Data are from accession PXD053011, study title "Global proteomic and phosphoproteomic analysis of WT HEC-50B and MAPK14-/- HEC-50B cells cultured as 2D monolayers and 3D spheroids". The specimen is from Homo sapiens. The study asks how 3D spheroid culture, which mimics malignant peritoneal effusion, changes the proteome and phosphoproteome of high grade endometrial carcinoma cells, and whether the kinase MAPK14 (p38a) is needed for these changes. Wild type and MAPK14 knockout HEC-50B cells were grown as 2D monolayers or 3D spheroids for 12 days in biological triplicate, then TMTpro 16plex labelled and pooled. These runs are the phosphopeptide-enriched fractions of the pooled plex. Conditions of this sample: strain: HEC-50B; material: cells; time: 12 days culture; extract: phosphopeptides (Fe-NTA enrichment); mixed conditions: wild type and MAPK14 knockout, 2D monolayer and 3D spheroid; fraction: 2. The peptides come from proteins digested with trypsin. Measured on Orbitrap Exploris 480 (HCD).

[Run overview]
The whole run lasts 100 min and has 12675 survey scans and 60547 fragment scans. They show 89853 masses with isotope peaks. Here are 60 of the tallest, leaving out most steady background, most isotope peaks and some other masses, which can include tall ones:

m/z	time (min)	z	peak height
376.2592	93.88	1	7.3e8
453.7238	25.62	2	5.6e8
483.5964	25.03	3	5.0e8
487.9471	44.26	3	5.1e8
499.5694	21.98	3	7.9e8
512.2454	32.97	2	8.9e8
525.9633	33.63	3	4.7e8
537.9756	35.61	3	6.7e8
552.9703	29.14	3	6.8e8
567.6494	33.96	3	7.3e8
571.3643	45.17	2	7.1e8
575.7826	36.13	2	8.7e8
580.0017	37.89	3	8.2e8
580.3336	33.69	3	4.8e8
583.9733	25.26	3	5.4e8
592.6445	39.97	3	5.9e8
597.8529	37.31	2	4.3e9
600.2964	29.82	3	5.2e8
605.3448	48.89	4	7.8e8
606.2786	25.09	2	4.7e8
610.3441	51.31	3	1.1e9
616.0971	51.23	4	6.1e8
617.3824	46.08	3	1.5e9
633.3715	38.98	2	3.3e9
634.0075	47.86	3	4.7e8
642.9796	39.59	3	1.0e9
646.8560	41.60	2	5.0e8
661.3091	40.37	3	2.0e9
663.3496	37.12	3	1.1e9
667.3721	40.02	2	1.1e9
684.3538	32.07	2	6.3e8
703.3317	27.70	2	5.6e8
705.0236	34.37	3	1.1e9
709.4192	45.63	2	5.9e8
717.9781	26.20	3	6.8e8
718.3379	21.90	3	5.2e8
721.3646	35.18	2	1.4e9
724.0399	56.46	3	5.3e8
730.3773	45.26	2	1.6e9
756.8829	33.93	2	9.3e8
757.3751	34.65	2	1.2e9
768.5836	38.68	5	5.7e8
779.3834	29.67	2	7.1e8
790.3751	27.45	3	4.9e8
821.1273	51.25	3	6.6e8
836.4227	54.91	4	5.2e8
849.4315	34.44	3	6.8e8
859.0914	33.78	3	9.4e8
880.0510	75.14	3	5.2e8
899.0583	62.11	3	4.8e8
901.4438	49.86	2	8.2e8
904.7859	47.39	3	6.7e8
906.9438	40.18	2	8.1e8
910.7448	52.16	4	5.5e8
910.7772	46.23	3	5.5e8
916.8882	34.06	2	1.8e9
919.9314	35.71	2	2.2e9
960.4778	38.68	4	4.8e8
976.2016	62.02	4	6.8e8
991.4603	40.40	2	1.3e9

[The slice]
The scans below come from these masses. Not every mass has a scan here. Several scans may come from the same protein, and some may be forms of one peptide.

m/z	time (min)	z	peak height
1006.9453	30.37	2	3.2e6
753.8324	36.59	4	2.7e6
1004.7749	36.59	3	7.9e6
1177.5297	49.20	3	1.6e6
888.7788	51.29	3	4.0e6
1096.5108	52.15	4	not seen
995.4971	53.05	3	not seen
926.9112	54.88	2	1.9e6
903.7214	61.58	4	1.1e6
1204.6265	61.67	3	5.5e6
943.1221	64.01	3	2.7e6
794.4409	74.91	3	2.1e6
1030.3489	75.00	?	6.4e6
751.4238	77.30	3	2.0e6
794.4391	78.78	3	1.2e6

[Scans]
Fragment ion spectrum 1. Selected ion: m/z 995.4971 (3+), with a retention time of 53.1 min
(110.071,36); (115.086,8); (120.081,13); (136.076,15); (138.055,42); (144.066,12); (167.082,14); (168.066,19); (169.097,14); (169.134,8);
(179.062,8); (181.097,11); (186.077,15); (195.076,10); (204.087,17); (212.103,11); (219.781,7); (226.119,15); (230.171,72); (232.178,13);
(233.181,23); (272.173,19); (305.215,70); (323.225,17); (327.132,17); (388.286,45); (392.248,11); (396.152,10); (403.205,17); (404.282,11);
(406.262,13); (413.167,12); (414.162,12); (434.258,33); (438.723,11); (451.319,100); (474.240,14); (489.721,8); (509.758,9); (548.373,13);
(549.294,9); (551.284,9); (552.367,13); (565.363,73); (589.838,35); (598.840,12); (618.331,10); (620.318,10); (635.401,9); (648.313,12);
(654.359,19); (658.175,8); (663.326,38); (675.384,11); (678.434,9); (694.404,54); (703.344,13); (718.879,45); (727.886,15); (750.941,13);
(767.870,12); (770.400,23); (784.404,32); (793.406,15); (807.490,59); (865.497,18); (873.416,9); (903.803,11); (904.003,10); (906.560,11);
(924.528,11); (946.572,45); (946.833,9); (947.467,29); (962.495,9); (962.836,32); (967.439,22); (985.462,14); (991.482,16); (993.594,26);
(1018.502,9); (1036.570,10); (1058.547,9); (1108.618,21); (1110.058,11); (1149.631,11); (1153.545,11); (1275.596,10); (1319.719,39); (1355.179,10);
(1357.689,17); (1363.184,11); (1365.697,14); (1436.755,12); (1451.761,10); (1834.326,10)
Possible sequences:
- (tmtpro)-ENDK(tmtpro)T(ph)EEMPNDSVLENK(tmtpro) (99%)
Identified fragments: 305.215 = tag ion; 327.132 = internal-PND; 406.262 = a1; 414.162 = internal-PNDS; 434.258 = b1; 451.319 = y1; 565.363 = y2; 589.838 = b5-H3PO4^2; 654.359 = b6-H3PO4^2; 663.326 = b3; 694.404 = y3; 703.344 = b6^2; 718.879 = b7-H3PO4^2; 767.870 = b7^2; 784.404 = b8-H3PO4^2; 807.490 = y4; 906.560 = y5; 947.467 = b11-H3PO4^2; 962.836 = precursor-H3PO4^3; 993.594 = y6; 1108.618 = y7; 1319.719 = y9; 1436.755 = b7-H3PO4

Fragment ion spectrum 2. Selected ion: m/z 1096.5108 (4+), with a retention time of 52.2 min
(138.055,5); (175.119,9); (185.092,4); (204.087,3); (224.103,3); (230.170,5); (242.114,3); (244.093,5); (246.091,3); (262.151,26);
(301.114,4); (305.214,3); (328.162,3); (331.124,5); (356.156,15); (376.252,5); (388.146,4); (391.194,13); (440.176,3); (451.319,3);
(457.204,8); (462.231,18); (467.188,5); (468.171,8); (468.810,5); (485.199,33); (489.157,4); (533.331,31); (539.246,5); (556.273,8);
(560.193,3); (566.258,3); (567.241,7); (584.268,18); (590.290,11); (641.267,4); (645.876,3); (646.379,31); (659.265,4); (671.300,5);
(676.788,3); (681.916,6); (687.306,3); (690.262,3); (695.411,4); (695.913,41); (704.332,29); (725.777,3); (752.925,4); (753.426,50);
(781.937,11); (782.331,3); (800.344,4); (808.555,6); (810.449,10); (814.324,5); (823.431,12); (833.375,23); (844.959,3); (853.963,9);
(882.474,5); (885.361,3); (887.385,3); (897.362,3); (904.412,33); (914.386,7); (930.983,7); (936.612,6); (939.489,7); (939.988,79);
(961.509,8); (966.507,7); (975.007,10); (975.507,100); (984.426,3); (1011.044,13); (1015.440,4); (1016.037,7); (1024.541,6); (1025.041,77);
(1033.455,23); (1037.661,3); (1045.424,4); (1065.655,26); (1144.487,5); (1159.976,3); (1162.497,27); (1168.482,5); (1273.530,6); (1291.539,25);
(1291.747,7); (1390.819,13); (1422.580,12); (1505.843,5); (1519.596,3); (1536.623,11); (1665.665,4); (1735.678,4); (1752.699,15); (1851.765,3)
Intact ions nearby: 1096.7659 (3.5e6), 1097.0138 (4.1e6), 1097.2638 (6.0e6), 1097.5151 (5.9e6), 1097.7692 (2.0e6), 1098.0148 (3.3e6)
Possible sequences:
- (tmtpro)-AK(tmtpro)QEPEVNGGSGDAVPSGNEVSENMEEEAENQAESR (90%)
Identified fragments: 175.119 = y1; 185.092 = internal-PS; 224.103 = internal-PSG-H2O; 242.114 = internal-PSG; 244.093 = internal-NE; 246.091 = internal-NM; 262.151 = y2; 301.114 = internal-GNE; 305.214 = tag ion; 328.162 = internal-VNGG; 331.124 = internal-SEN; 356.156 = internal-PSGN; 376.252 = b1; 388.146 = internal-SGNE; 391.194 = y3; 462.231 = y4; 468.810 = b3^2; 485.199 = internal-PSGNE; 533.331 = b4^2; 584.268 = internal-PSGNEV; 590.290 = y5; 646.379 = b6^2; 687.306 = y6-NH3; 695.913 = b7^2; 704.332 = y6; 808.555 = b2; 833.375 = y7; 844.959 = b11-NH3^2; 887.385 = y8-NH3; 904.412 = y8; 930.983 = b13-NH3^2; 936.612 = b3; 939.489 = b13^2; 966.507 = b14-NH3^2; 975.007 = b14^2; 1015.440 = y9-H2O; 1016.037 = b15-NH3^2; 1024.541 = b15^2; 1033.455 = y9; 1037.661 = a4; 1065.655 = b4; 1144.487 = y10-H2O; 1159.976 = y21-NH3^2; 1162.497 = y10; 1168.482 = y21^2; 1273.530 = y11-H2O; 1291.539 = y11; 1291.747 = b6; 1390.819 = b7; 1422.580 = y12; 1519.596 = y13-NH3; 1536.623 = y13; 1665.665 = y14; 1735.678 = y15-NH3; 1752.699 = y15; 1851.765 = y16

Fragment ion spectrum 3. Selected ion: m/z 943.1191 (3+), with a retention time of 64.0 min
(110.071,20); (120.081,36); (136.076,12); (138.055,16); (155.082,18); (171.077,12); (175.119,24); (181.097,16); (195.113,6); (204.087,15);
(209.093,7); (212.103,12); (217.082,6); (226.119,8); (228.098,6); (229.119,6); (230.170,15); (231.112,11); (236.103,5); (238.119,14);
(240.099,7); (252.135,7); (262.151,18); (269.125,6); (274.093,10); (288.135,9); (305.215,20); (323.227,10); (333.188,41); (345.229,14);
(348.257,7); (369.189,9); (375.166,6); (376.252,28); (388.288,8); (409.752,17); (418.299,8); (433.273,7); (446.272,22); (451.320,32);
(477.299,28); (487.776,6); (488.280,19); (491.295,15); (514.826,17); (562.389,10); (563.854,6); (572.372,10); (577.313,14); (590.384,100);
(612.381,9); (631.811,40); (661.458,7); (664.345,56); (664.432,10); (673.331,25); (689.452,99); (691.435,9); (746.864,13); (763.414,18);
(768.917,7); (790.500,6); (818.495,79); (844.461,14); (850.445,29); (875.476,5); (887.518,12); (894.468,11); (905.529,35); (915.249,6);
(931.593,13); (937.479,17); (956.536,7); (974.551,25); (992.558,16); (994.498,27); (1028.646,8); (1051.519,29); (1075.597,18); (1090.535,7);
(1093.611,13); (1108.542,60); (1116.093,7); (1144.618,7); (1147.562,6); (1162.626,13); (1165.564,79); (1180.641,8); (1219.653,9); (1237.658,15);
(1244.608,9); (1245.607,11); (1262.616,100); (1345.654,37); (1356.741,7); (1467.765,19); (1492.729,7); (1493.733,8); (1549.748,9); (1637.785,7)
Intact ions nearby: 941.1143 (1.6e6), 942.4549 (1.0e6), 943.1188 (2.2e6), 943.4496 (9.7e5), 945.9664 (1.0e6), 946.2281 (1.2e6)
Possible sequences:
- (tmtpro)-ATLVESSTSGFT(ph)PGGGGSSVSMIASR (99%)
Identified fragments: 120.081 = immonium F; 155.082 = internal-PG; 175.119 = y1; 212.103 = internal-PGG; 217.082 = internal-ES; 229.119 = internal-VE; 262.151 = y2; 269.125 = internal-PGGG; 305.215 = tag ion; 333.188 = y3; 348.257 = a1; 376.252 = b1; 446.272 = y4; 477.299 = b2; 562.389 = a3; 572.372 = b3-H2O; 577.313 = y5; 590.384 = b3; 631.811 = y14^2; 661.458 = a4; 664.345 = y6; 673.331 = y15-H3PO4^2; 689.452 = b4; 746.864 = y16-H3PO4^2; 763.414 = y7; 790.500 = a5; 818.495 = b5; 850.445 = y8; 887.518 = b6-H2O; 905.529 = b6; 937.479 = y9; 974.551 = b7-H2O; 992.558 = b7; 994.498 = y10; 1051.519 = y11; 1075.597 = b8-H2O; 1090.535 = y12-H2O; 1093.611 = b8; 1108.542 = y12; 1147.562 = y13-H2O; 1162.626 = b9-H2O; 1165.564 = y13; 1180.641 = b9; 1219.653 = b10-H2O; 1237.658 = b10; 1244.608 = y14-H2O; 1245.607 = y14-H2O iso1; 1262.616 = y14; 1345.654 = y15-H3PO4; 1467.765 = b12-H3PO4; 1492.729 = y16-H3PO4; 1493.733 = y16-H3PO4 iso1; 1549.748 = y17-H3PO4

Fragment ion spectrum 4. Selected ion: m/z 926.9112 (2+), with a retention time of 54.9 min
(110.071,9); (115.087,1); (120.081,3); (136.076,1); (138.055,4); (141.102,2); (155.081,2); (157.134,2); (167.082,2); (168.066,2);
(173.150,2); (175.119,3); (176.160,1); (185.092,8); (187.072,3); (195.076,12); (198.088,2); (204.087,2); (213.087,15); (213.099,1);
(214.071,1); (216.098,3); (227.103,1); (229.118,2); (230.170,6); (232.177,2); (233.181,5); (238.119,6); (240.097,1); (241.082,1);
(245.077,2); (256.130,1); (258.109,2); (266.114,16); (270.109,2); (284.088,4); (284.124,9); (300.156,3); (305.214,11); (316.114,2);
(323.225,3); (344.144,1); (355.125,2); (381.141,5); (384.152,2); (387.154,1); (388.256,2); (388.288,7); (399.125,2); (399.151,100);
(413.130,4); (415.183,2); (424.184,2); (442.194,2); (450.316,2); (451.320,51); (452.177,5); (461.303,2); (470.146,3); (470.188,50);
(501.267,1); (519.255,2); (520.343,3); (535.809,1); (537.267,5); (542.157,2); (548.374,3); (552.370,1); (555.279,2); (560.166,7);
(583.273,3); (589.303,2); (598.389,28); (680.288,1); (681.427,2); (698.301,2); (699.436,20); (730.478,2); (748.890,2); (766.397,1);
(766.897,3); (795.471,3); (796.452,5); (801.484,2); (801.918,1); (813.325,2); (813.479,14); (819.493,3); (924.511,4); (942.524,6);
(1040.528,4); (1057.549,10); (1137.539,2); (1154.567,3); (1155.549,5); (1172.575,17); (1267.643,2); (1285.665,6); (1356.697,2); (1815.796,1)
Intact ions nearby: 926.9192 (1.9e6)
Possible sequences:
- (ac)-ST(ph)ADALDDENTFK(tmtpro) (55%)
- (ac)-S(ph)TADALDDENTFK(tmtpro) (45%)
These differ only in where the modification sits.
Identified fragments, assuming the first: 120.081 = immonium F; 187.072 = internal-AD; 198.088 = internal-NT-H2O; 213.087 = b2-H3PO4; 216.098 = internal-NT; 229.118 = internal-LD; 245.077 = internal-DE; 258.109 = internal-ADA; 284.124 = b3-H3PO4; 300.156 = internal-DAL; 305.214 = tag ion; 344.144 = internal-LDD; 399.151 = b4-H3PO4; 415.183 = internal-DALD; 451.320 = y1; 470.188 = b5-H3PO4; 583.273 = b6-H3PO4; 598.389 = y2; 681.427 = y3-H2O; 698.301 = b7-H3PO4; 699.436 = y3; 795.471 = y4-H2O; 796.452 = y4-NH3; 813.325 = b8-H3PO4; 813.479 = y4; 924.511 = y5-H2O; 942.524 = y5; 1040.528 = y6-NH3; 1057.549 = y6; 1154.567 = y7-H2O; 1155.549 = y7-NH3; 1172.575 = y7; 1267.643 = y8-H2O; 1285.665 = y8; 1356.697 = y9

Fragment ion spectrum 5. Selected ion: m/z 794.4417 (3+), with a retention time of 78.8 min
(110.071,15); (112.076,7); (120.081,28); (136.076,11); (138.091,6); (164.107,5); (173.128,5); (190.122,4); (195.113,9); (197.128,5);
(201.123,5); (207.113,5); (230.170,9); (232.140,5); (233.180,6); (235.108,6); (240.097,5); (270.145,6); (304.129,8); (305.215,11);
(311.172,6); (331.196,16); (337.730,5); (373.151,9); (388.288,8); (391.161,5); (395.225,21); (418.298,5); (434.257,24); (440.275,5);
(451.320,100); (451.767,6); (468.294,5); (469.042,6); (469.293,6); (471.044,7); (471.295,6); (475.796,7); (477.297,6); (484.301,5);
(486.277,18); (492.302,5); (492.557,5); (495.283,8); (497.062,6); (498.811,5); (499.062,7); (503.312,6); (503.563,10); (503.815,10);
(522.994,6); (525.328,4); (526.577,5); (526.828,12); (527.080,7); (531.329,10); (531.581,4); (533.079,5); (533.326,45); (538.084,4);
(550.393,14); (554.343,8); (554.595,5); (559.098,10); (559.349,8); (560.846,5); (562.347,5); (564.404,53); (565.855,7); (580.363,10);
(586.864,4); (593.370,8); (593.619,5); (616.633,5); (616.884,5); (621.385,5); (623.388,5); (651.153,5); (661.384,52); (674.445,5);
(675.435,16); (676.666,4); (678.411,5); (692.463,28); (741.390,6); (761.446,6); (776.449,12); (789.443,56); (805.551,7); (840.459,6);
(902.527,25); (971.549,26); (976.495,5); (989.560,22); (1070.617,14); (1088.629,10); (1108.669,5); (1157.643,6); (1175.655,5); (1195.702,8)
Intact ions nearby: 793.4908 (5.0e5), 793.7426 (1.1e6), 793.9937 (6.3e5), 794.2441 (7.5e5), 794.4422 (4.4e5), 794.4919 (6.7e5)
Possible sequences:
- (tmtpro)-EVQQLSVSFS(ph)SLQIK(tmtpro) (50%)
- (tmtpro)-EVQQLSVSFSS(ph)LQIK(tmtpro) (45%)
These differ only in where the modification sits.
Identified fragments, assuming the first: 120.081 = immonium F; 173.128 = internal-LS-CO; 201.123 = internal-LS; 207.113 = internal-SF-CO; 235.108 = internal-SF; 305.215 = tag ion; 434.257 = b1; 451.320 = y1; 533.326 = b2; 564.404 = y2; 661.384 = b3; 675.435 = y3-NH3; 692.463 = y3; 761.446 = a4; 789.443 = b4; 805.551 = y4; 902.527 = b5; 971.549 = b6-H2O; 989.560 = b6; 1070.617 = b7-H2O; 1088.629 = b7; 1108.669 = y7-H3PO4; 1157.643 = b8-H2O; 1175.655 = b8; 1195.702 = y8-H3PO4

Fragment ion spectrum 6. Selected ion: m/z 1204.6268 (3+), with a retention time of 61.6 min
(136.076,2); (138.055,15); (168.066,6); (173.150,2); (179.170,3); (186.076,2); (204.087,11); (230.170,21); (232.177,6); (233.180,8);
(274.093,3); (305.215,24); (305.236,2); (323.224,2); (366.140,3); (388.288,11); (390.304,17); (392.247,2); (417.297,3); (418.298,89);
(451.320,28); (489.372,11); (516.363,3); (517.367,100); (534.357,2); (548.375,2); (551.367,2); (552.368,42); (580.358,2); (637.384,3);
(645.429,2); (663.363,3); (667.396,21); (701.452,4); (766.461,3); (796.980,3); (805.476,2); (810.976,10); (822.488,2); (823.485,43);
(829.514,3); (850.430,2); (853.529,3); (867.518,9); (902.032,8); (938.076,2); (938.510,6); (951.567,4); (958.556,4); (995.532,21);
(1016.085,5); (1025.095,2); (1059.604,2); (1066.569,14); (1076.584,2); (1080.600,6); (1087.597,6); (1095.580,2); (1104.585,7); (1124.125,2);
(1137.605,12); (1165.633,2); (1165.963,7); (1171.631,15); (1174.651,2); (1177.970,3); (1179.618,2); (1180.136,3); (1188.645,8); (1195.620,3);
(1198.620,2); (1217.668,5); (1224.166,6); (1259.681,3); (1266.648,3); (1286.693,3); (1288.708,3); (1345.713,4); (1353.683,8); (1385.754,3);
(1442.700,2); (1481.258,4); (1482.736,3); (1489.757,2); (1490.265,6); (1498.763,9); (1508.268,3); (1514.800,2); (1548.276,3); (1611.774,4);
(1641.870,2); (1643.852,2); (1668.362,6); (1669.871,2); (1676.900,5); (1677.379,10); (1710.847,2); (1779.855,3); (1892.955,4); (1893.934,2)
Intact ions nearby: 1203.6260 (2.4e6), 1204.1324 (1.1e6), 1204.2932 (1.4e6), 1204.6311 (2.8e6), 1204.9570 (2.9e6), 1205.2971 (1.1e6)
Possible sequences:
- (tmtpro)-LVPSQEETK(tmtpro)LS(ph)VEESEAAGDGVDTK(tmtpro) as its M+1 isotope (99%)
Identified fragments: 305.215 = tag ion; 390.304 = a1; 418.298 = b1; 451.320 = y1; 489.372 = a2; 517.367 = b2; 534.357 = y2-H2O; 552.368 = y2; 667.396 = y3; 701.452 = b4; 766.461 = y4; 805.476 = y5-H2O; 810.976 = b9^2; 823.485 = y5; 829.514 = b5; 867.518 = b10^2; 902.032 = b11-H3PO4^2; 938.510 = y6; 951.567 = b12-H3PO4^2; 958.556 = b6; 995.532 = y7; 1016.085 = b13-H3PO4^2; 1059.604 = a7; 1066.569 = y8; 1080.600 = b14-H3PO4^2; 1087.597 = b7; 1124.125 = b15-H3PO4^2; 1137.605 = y9; 1171.631 = precursor-H3PO4^3; 1188.645 = b8; 1198.620 = precursor-NH3^3; 1224.166 = b17-H3PO4^2; 1259.681 = b18-H3PO4^2; 1266.648 = y10; 1345.713 = b20-H3PO4^2; 1353.683 = y11; 1481.258 = b23-H3PO4^2; 1482.736 = y12; 1498.763 = y23-H3PO4^2; 1611.774 = y13; 1710.847 = y14; 1779.855 = y15-H3PO4; 1892.955 = y16-H3PO4

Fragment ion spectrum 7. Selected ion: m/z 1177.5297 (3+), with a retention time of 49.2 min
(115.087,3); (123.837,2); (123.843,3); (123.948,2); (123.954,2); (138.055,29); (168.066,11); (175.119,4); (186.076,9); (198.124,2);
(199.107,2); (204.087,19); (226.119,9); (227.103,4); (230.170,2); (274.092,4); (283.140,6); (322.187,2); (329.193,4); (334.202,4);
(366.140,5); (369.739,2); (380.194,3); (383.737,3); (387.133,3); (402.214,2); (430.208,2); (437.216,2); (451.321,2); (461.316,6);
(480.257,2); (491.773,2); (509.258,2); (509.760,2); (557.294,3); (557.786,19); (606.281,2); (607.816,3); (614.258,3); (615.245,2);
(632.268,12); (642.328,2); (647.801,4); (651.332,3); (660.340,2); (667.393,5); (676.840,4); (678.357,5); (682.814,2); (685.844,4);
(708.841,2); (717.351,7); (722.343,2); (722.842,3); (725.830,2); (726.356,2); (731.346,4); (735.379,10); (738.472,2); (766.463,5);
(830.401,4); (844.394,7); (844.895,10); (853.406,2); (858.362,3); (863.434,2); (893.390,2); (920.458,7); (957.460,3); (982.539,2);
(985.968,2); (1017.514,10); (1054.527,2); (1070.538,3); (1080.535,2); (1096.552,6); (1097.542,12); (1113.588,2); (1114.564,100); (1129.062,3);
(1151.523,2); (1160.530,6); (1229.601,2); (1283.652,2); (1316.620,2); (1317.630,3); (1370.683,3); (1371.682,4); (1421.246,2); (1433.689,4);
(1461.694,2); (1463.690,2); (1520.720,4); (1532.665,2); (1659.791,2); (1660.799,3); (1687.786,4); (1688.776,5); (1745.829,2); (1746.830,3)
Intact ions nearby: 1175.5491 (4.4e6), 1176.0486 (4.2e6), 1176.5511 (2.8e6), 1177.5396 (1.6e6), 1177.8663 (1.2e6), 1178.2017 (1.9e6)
Possible sequences:
- (tmtpro)-RHS(ph)VSEMTSC(cam)PEPQGFSDPPGQGPTGTFR (99%)
Identified fragments: 175.119 = y1; 198.124 = internal-PQ-CO; 199.107 = internal-PT; 226.119 = internal-PQ; 227.103 = internal-PE; 283.140 = internal-PQG; 322.187 = y2; 334.202 = b3-H3PO4^2; 380.194 = internal-PPGQ; 383.737 = b4-H3PO4^2; 387.133 = internal-C(cam)PE; 430.208 = internal-PQGF; 437.216 = internal-PPGQG; 461.316 = b1; 480.257 = y4; 491.773 = b6-H3PO4^2; 509.258 = y10^2; 509.760 = y10^2 iso1; 557.294 = b7-H3PO4^2; 557.786 = y11^2; 606.281 = b7^2; 607.816 = b8-H3PO4^2; 632.268 = internal-PQGFSD; 647.801 = b8-H2O^2; 651.332 = b9-H3PO4^2; 660.340 = y6-H2O; 667.393 = b3-H3PO4; 678.357 = y6; 731.346 = b10-H3PO4^2; 735.379 = y7; 766.463 = b4-H3PO4; 844.394 = b12-H3PO4^2; 844.895 = b12-H3PO4^2 iso1; 863.434 = y8; 893.390 = b12^2; 920.458 = y9; 982.539 = b6-H3PO4; 1017.514 = y10; 1096.552 = y11-H2O; 1097.542 = y11-NH3; 1113.588 = b7-H3PO4; 1114.564 = y11; 1160.530 = y22^2; 1229.601 = y12; 1316.620 = y13; 1317.630 = y13 iso1; 1461.694 = b10-H3PO4; 1463.690 = y14; 1520.720 = y15; 1687.786 = b12-H3PO4; 1688.776 = b12-H3PO4 iso1; 1745.829 = y17; 1746.830 = y17 iso1

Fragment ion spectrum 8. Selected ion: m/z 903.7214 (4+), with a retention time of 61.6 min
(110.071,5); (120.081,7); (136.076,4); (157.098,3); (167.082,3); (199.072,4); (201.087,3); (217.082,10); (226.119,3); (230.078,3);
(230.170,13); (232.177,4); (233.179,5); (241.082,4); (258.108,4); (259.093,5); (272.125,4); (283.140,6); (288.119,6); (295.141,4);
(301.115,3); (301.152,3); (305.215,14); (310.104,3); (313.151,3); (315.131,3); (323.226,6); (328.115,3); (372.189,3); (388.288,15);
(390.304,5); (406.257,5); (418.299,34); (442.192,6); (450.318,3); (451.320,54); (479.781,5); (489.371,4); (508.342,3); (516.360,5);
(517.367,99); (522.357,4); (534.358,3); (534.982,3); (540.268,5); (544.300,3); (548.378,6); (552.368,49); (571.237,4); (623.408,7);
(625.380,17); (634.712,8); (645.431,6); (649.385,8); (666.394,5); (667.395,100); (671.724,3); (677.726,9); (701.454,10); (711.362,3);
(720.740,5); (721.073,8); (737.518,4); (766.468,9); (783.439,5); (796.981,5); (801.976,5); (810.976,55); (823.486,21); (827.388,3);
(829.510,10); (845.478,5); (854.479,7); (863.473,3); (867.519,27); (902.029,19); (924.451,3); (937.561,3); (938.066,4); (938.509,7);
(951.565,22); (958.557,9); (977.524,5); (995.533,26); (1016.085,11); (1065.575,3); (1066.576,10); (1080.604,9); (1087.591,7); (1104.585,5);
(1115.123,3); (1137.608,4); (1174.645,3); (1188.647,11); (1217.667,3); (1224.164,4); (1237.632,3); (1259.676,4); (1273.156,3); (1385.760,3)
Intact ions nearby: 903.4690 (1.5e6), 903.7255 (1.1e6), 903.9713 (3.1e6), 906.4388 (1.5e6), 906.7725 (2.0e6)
Possible sequences:
- (tmtpro)-LVPSQEETK(tmtpro)LS(ph)VEESEAAGDGVDTK(tmtpro) as its M+1 isotope (98%)
Identified fragments: 157.098 = internal-GV; 199.072 = internal-ES-H2O; 201.087 = internal-EA; 217.082 = internal-ES; 230.078 = internal-GDG; 241.082 = internal-EE-H2O; 258.108 = internal-QE; 259.093 = internal-EE; 272.125 = internal-EAA; 288.119 = internal-SEA; 295.141 = internal-PSQ-H2O; 301.115 = internal-AGDG; 305.215 = tag ion; 313.151 = internal-PSQ; 315.131 = internal-AAGD; 390.304 = a1; 418.299 = b1; 442.192 = internal-PSQE; 451.320 = y1; 489.371 = a2; 517.367 = b2; 534.358 = y2-H2O; 552.368 = y2; 571.237 = internal-PSQEE; 649.385 = y3-H2O; 667.395 = y3; 701.454 = b4; 766.468 = y4; 801.976 = b9-H2O^2; 810.976 = b9^2; 823.486 = y5; 829.510 = b5; 867.519 = b10^2; 902.029 = b11-H3PO4^2; 938.509 = y6; 951.565 = b12-H3PO4^2; 958.557 = b6; 977.524 = y7-H2O; 995.533 = y7; 1016.085 = b13-H3PO4^2; 1066.576 = y8; 1080.604 = b14-H3PO4^2; 1087.591 = b7; 1137.608 = y9; 1188.647 = b8; 1224.164 = b17-H3PO4^2; 1237.632 = b16^2; 1259.676 = b18-H3PO4^2; 1273.156 = b17^2

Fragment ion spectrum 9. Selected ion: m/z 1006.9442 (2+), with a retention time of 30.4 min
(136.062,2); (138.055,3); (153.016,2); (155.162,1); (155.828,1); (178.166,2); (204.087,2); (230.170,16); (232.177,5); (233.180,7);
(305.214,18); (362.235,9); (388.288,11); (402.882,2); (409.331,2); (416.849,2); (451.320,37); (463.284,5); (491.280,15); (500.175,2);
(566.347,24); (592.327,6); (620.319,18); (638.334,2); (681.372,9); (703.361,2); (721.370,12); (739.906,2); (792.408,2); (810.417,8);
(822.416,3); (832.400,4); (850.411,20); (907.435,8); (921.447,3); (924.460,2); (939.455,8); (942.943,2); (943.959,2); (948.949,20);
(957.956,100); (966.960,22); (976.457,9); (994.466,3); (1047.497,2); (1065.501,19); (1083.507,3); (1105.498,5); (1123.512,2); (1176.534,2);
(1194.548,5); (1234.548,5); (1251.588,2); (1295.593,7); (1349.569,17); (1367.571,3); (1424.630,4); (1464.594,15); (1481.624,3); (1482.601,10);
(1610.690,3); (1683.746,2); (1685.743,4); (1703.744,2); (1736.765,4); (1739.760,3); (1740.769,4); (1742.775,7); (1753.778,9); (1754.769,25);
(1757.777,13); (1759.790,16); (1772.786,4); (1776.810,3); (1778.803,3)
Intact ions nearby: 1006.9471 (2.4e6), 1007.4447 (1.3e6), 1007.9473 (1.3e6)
Possible sequences:
- (tmtpro)-GEETEGS(ph)EEDDK(tmtpro) (99%)
Identified fragments: 305.214 = tag ion; 362.235 = b1; 451.320 = y1; 463.284 = a2; 491.280 = b2; 566.347 = y2; 592.327 = a3; 620.319 = b3; 681.372 = y3; 703.361 = b4-H2O; 721.370 = b4; 792.408 = y4-H2O; 810.417 = y4; 822.416 = a5; 832.400 = b5-H2O; 850.411 = b5; 907.435 = b6; 921.447 = y5-H2O; 939.455 = y5; 957.956 = precursor-H3PO4^2; 976.457 = b7-H3PO4; 1065.501 = y7-H3PO4; 1105.498 = b8-H3PO4; 1194.548 = y8-H3PO4; 1234.548 = b9-H3PO4; 1295.593 = y9-H3PO4; 1349.569 = b10-H3PO4; 1424.630 = y10-H3PO4; 1464.594 = b11-H3PO4

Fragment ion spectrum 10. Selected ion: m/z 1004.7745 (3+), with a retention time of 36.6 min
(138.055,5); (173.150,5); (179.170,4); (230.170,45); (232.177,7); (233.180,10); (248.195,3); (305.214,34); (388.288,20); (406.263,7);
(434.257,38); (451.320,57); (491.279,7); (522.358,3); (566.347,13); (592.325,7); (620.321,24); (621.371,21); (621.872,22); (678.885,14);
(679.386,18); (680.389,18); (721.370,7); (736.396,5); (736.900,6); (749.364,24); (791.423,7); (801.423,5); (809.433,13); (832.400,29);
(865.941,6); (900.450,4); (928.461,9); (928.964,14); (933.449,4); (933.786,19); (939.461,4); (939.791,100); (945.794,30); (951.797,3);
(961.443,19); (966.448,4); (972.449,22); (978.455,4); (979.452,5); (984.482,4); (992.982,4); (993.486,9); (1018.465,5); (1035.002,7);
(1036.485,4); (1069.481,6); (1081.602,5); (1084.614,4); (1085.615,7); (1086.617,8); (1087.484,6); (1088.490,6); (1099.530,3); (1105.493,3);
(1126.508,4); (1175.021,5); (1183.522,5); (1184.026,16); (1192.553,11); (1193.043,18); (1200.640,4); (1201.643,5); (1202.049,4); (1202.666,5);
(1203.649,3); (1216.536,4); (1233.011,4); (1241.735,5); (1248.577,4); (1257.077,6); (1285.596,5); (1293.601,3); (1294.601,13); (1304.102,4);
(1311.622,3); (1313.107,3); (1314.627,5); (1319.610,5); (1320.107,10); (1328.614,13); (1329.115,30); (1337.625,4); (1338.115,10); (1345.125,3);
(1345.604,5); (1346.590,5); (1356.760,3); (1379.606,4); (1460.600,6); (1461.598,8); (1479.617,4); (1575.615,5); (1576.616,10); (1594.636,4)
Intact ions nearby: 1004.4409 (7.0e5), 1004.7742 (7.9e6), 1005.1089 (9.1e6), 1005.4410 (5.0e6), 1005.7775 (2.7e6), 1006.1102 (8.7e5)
Possible sequences:
- (tmtpro)-EGEET(ph)EGS(ph)EEDDK(tmtpro)ENDK(tmtpro) (99%)
Identified fragments: 305.214 = tag ion; 406.263 = a1; 434.257 = b1; 451.320 = y1; 491.279 = b2; 566.347 = y2; 592.325 = a3; 620.321 = b3; 621.371 = y5^2; 621.872 = y5^2 iso1; 678.885 = y6^2; 679.386 = y6^2 iso1; 680.389 = y3; 721.370 = a4; 736.396 = y7^2; 736.900 = y7^2 iso1; 749.364 = b4; 791.423 = y4-H2O; 809.433 = y4; 832.400 = b5-H3PO4; 928.461 = y11-H3PO4^2; 928.964 = y11-H3PO4^2 iso1; 961.443 = b6-H3PO4; 992.982 = y12-H3PO4^2; 993.486 = y12-H3PO4^2 iso1; 1018.465 = b7-H3PO4; 1241.735 = y5; 1356.760 = y6

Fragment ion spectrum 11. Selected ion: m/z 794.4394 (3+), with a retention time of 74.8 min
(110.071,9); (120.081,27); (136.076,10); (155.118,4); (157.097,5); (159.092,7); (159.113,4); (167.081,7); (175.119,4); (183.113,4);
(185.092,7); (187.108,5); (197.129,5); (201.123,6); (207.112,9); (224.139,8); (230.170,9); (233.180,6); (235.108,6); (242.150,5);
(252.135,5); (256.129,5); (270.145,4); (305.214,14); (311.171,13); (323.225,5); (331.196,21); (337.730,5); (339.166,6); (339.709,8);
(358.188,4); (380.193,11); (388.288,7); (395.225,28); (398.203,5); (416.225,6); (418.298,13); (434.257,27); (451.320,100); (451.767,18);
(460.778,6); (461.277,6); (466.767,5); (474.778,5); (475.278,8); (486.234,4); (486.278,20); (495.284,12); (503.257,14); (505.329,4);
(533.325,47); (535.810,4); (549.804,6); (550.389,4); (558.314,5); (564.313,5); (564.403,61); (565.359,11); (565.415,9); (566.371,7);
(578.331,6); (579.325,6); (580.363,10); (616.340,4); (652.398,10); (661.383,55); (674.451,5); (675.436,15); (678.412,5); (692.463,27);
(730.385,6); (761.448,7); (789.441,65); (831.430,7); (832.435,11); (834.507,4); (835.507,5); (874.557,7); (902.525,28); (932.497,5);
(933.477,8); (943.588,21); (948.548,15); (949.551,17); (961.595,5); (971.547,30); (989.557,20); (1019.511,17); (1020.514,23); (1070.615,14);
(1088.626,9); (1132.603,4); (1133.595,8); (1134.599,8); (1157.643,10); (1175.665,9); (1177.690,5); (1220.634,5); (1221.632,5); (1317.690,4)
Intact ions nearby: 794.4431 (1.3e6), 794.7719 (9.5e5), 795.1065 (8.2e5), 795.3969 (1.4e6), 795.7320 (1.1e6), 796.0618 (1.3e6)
Possible sequences:
- (tmtpro)-EVQQLSVSFSS(ph)LQIK(tmtpro) (60%)
- (tmtpro)-EVQQLSVSFS(ph)SLQIK(tmtpro) (35%)
These differ only in where the modification sits.
Identified fragments, assuming the first: 120.081 = immonium F; 159.113 = internal-SV-CO; 183.113 = internal-LS-H2O; 187.108 = internal-SV; 201.123 = internal-LS; 207.112 = internal-SF-CO; 235.108 = internal-SF; 242.150 = internal-QL; 305.214 = tag ion; 434.257 = b1; 451.320 = y1; 505.329 = a2; 533.325 = b2; 564.403 = y2; 661.383 = b3; 674.451 = y3-H2O; 675.436 = y3-NH3; 692.463 = y3; 761.448 = a4; 789.441 = b4; 902.525 = b5; 961.595 = y6-H3PO4; 971.547 = b6-H2O; 989.557 = b6; 1070.615 = b7-H2O; 1088.626 = b7; 1157.643 = b8-H2O; 1175.665 = b8

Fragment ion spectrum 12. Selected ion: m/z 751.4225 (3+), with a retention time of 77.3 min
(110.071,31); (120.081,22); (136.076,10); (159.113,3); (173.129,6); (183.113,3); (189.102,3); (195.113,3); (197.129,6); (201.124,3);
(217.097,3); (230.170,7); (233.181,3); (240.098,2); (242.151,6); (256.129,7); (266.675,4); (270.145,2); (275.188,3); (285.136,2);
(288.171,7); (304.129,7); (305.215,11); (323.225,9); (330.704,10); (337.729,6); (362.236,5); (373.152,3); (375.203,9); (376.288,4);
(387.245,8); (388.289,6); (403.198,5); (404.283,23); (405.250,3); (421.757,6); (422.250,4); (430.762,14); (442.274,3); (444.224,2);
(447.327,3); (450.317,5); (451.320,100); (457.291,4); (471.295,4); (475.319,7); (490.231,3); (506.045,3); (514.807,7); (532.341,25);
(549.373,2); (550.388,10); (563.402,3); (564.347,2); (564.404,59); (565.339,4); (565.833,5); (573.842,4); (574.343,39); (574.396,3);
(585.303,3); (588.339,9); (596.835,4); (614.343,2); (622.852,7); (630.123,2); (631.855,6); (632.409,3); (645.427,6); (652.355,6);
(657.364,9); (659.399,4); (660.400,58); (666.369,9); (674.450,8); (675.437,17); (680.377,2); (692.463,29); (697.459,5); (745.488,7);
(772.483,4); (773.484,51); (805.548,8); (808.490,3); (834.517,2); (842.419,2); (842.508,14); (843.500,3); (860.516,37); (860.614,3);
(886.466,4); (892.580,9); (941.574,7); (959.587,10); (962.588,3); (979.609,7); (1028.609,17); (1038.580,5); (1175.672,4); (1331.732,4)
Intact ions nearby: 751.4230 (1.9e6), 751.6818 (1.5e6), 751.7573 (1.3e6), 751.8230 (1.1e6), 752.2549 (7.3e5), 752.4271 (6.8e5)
Possible sequences:
- (tmtpro)-VQQLSVS(ph)FSSLQIK(tmtpro) (99%)
Identified fragments: 120.081 = immonium F; 173.129 = internal-LS-CO; 183.113 = internal-LS-H2O; 201.124 = internal-LS; 242.151 = internal-QL; 305.215 = tag ion; 376.288 = a1; 404.283 = b1; 451.320 = y1; 532.341 = b2; 564.404 = y2; 632.409 = a3; 660.400 = b3; 674.450 = y3-H2O; 675.437 = y3-NH3; 692.463 = y3; 745.488 = a4; 773.484 = b4; 805.548 = y4; 842.508 = b5-H2O; 860.516 = b5; 892.580 = y5; 941.574 = b6-H2O; 959.587 = b6; 962.588 = y6-NH3; 979.609 = y6; 1028.609 = b7-H3PO4; 1175.672 = b8-H3PO4

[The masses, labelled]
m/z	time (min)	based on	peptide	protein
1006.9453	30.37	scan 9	(tmtpro)-GEETEGS(ph)EEDDK(tmtpro)	NASP
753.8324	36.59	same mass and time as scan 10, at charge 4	(tmtpro)-EGEET(ph)EGS(ph)EEDDK(tmtpro)ENDK(tmtpro)	NASP
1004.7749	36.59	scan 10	(tmtpro)-EGEET(ph)EGS(ph)EEDDK(tmtpro)ENDK(tmtpro)	NASP
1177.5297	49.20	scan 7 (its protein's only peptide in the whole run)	(tmtpro)-RHS(ph)VSEMTSC(cam)PEPQGFSDPPGQGPTGTFR	PRR5 (rests on one peptide)
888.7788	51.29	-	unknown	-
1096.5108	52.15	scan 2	(tmtpro)-AK(tmtpro)QEPEVNGGSGDAVPSGNEVSENMEEEAENQAESR	NASP
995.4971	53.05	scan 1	(tmtpro)-ENDK(tmtpro)T(ph)EEMPNDSVLENK(tmtpro)	NASP
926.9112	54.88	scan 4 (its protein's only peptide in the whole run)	(ac)-ST(ph)ADALDDENTFK(tmtpro) (site uncertain)	MRE11 (rests on one peptide)
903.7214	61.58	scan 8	(tmtpro)-LVPSQEETK(tmtpro)LS(ph)VEESEAAGDGVDTK(tmtpro) as its M+1 isotope	NASP
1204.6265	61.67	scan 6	(tmtpro)-LVPSQEETK(tmtpro)LS(ph)VEESEAAGDGVDTK(tmtpro) as its M+1 isotope	NASP
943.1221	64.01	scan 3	(tmtpro)-ATLVESSTSGFT(ph)PGGGGSSVSMIASR	NASP
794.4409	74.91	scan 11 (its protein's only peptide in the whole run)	(tmtpro)-EVQQLSVSFSS(ph)LQIK(tmtpro) (site uncertain)	HAVCR1 (rests on one peptide)
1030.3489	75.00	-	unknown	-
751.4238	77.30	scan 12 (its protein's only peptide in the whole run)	(tmtpro)-VQQLSVS(ph)FSSLQIK(tmtpro)	HAVCR1 (rests on one peptide)
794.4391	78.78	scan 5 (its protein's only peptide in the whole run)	(tmtpro)-EVQQLSVSFS(ph)SLQIK(tmtpro) (site uncertain)	HAVCR1 (rests on one peptide)

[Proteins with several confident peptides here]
- Scans 1, 2, 3, 6, 8, 9 and 10: 6 peptides of Nuclear autoantigenic sperm protein (NASP, P49321). These scans cover residues 418-442, 473-502, 672-697 and 735-770 of its 788 residues.
- Scans 5, 11 and 12: 2 peptides of Hepatitis A virus cellular receptor 1 (HAVCR1, Q96D42). These scans cover residues 324-338 of its 364 residues.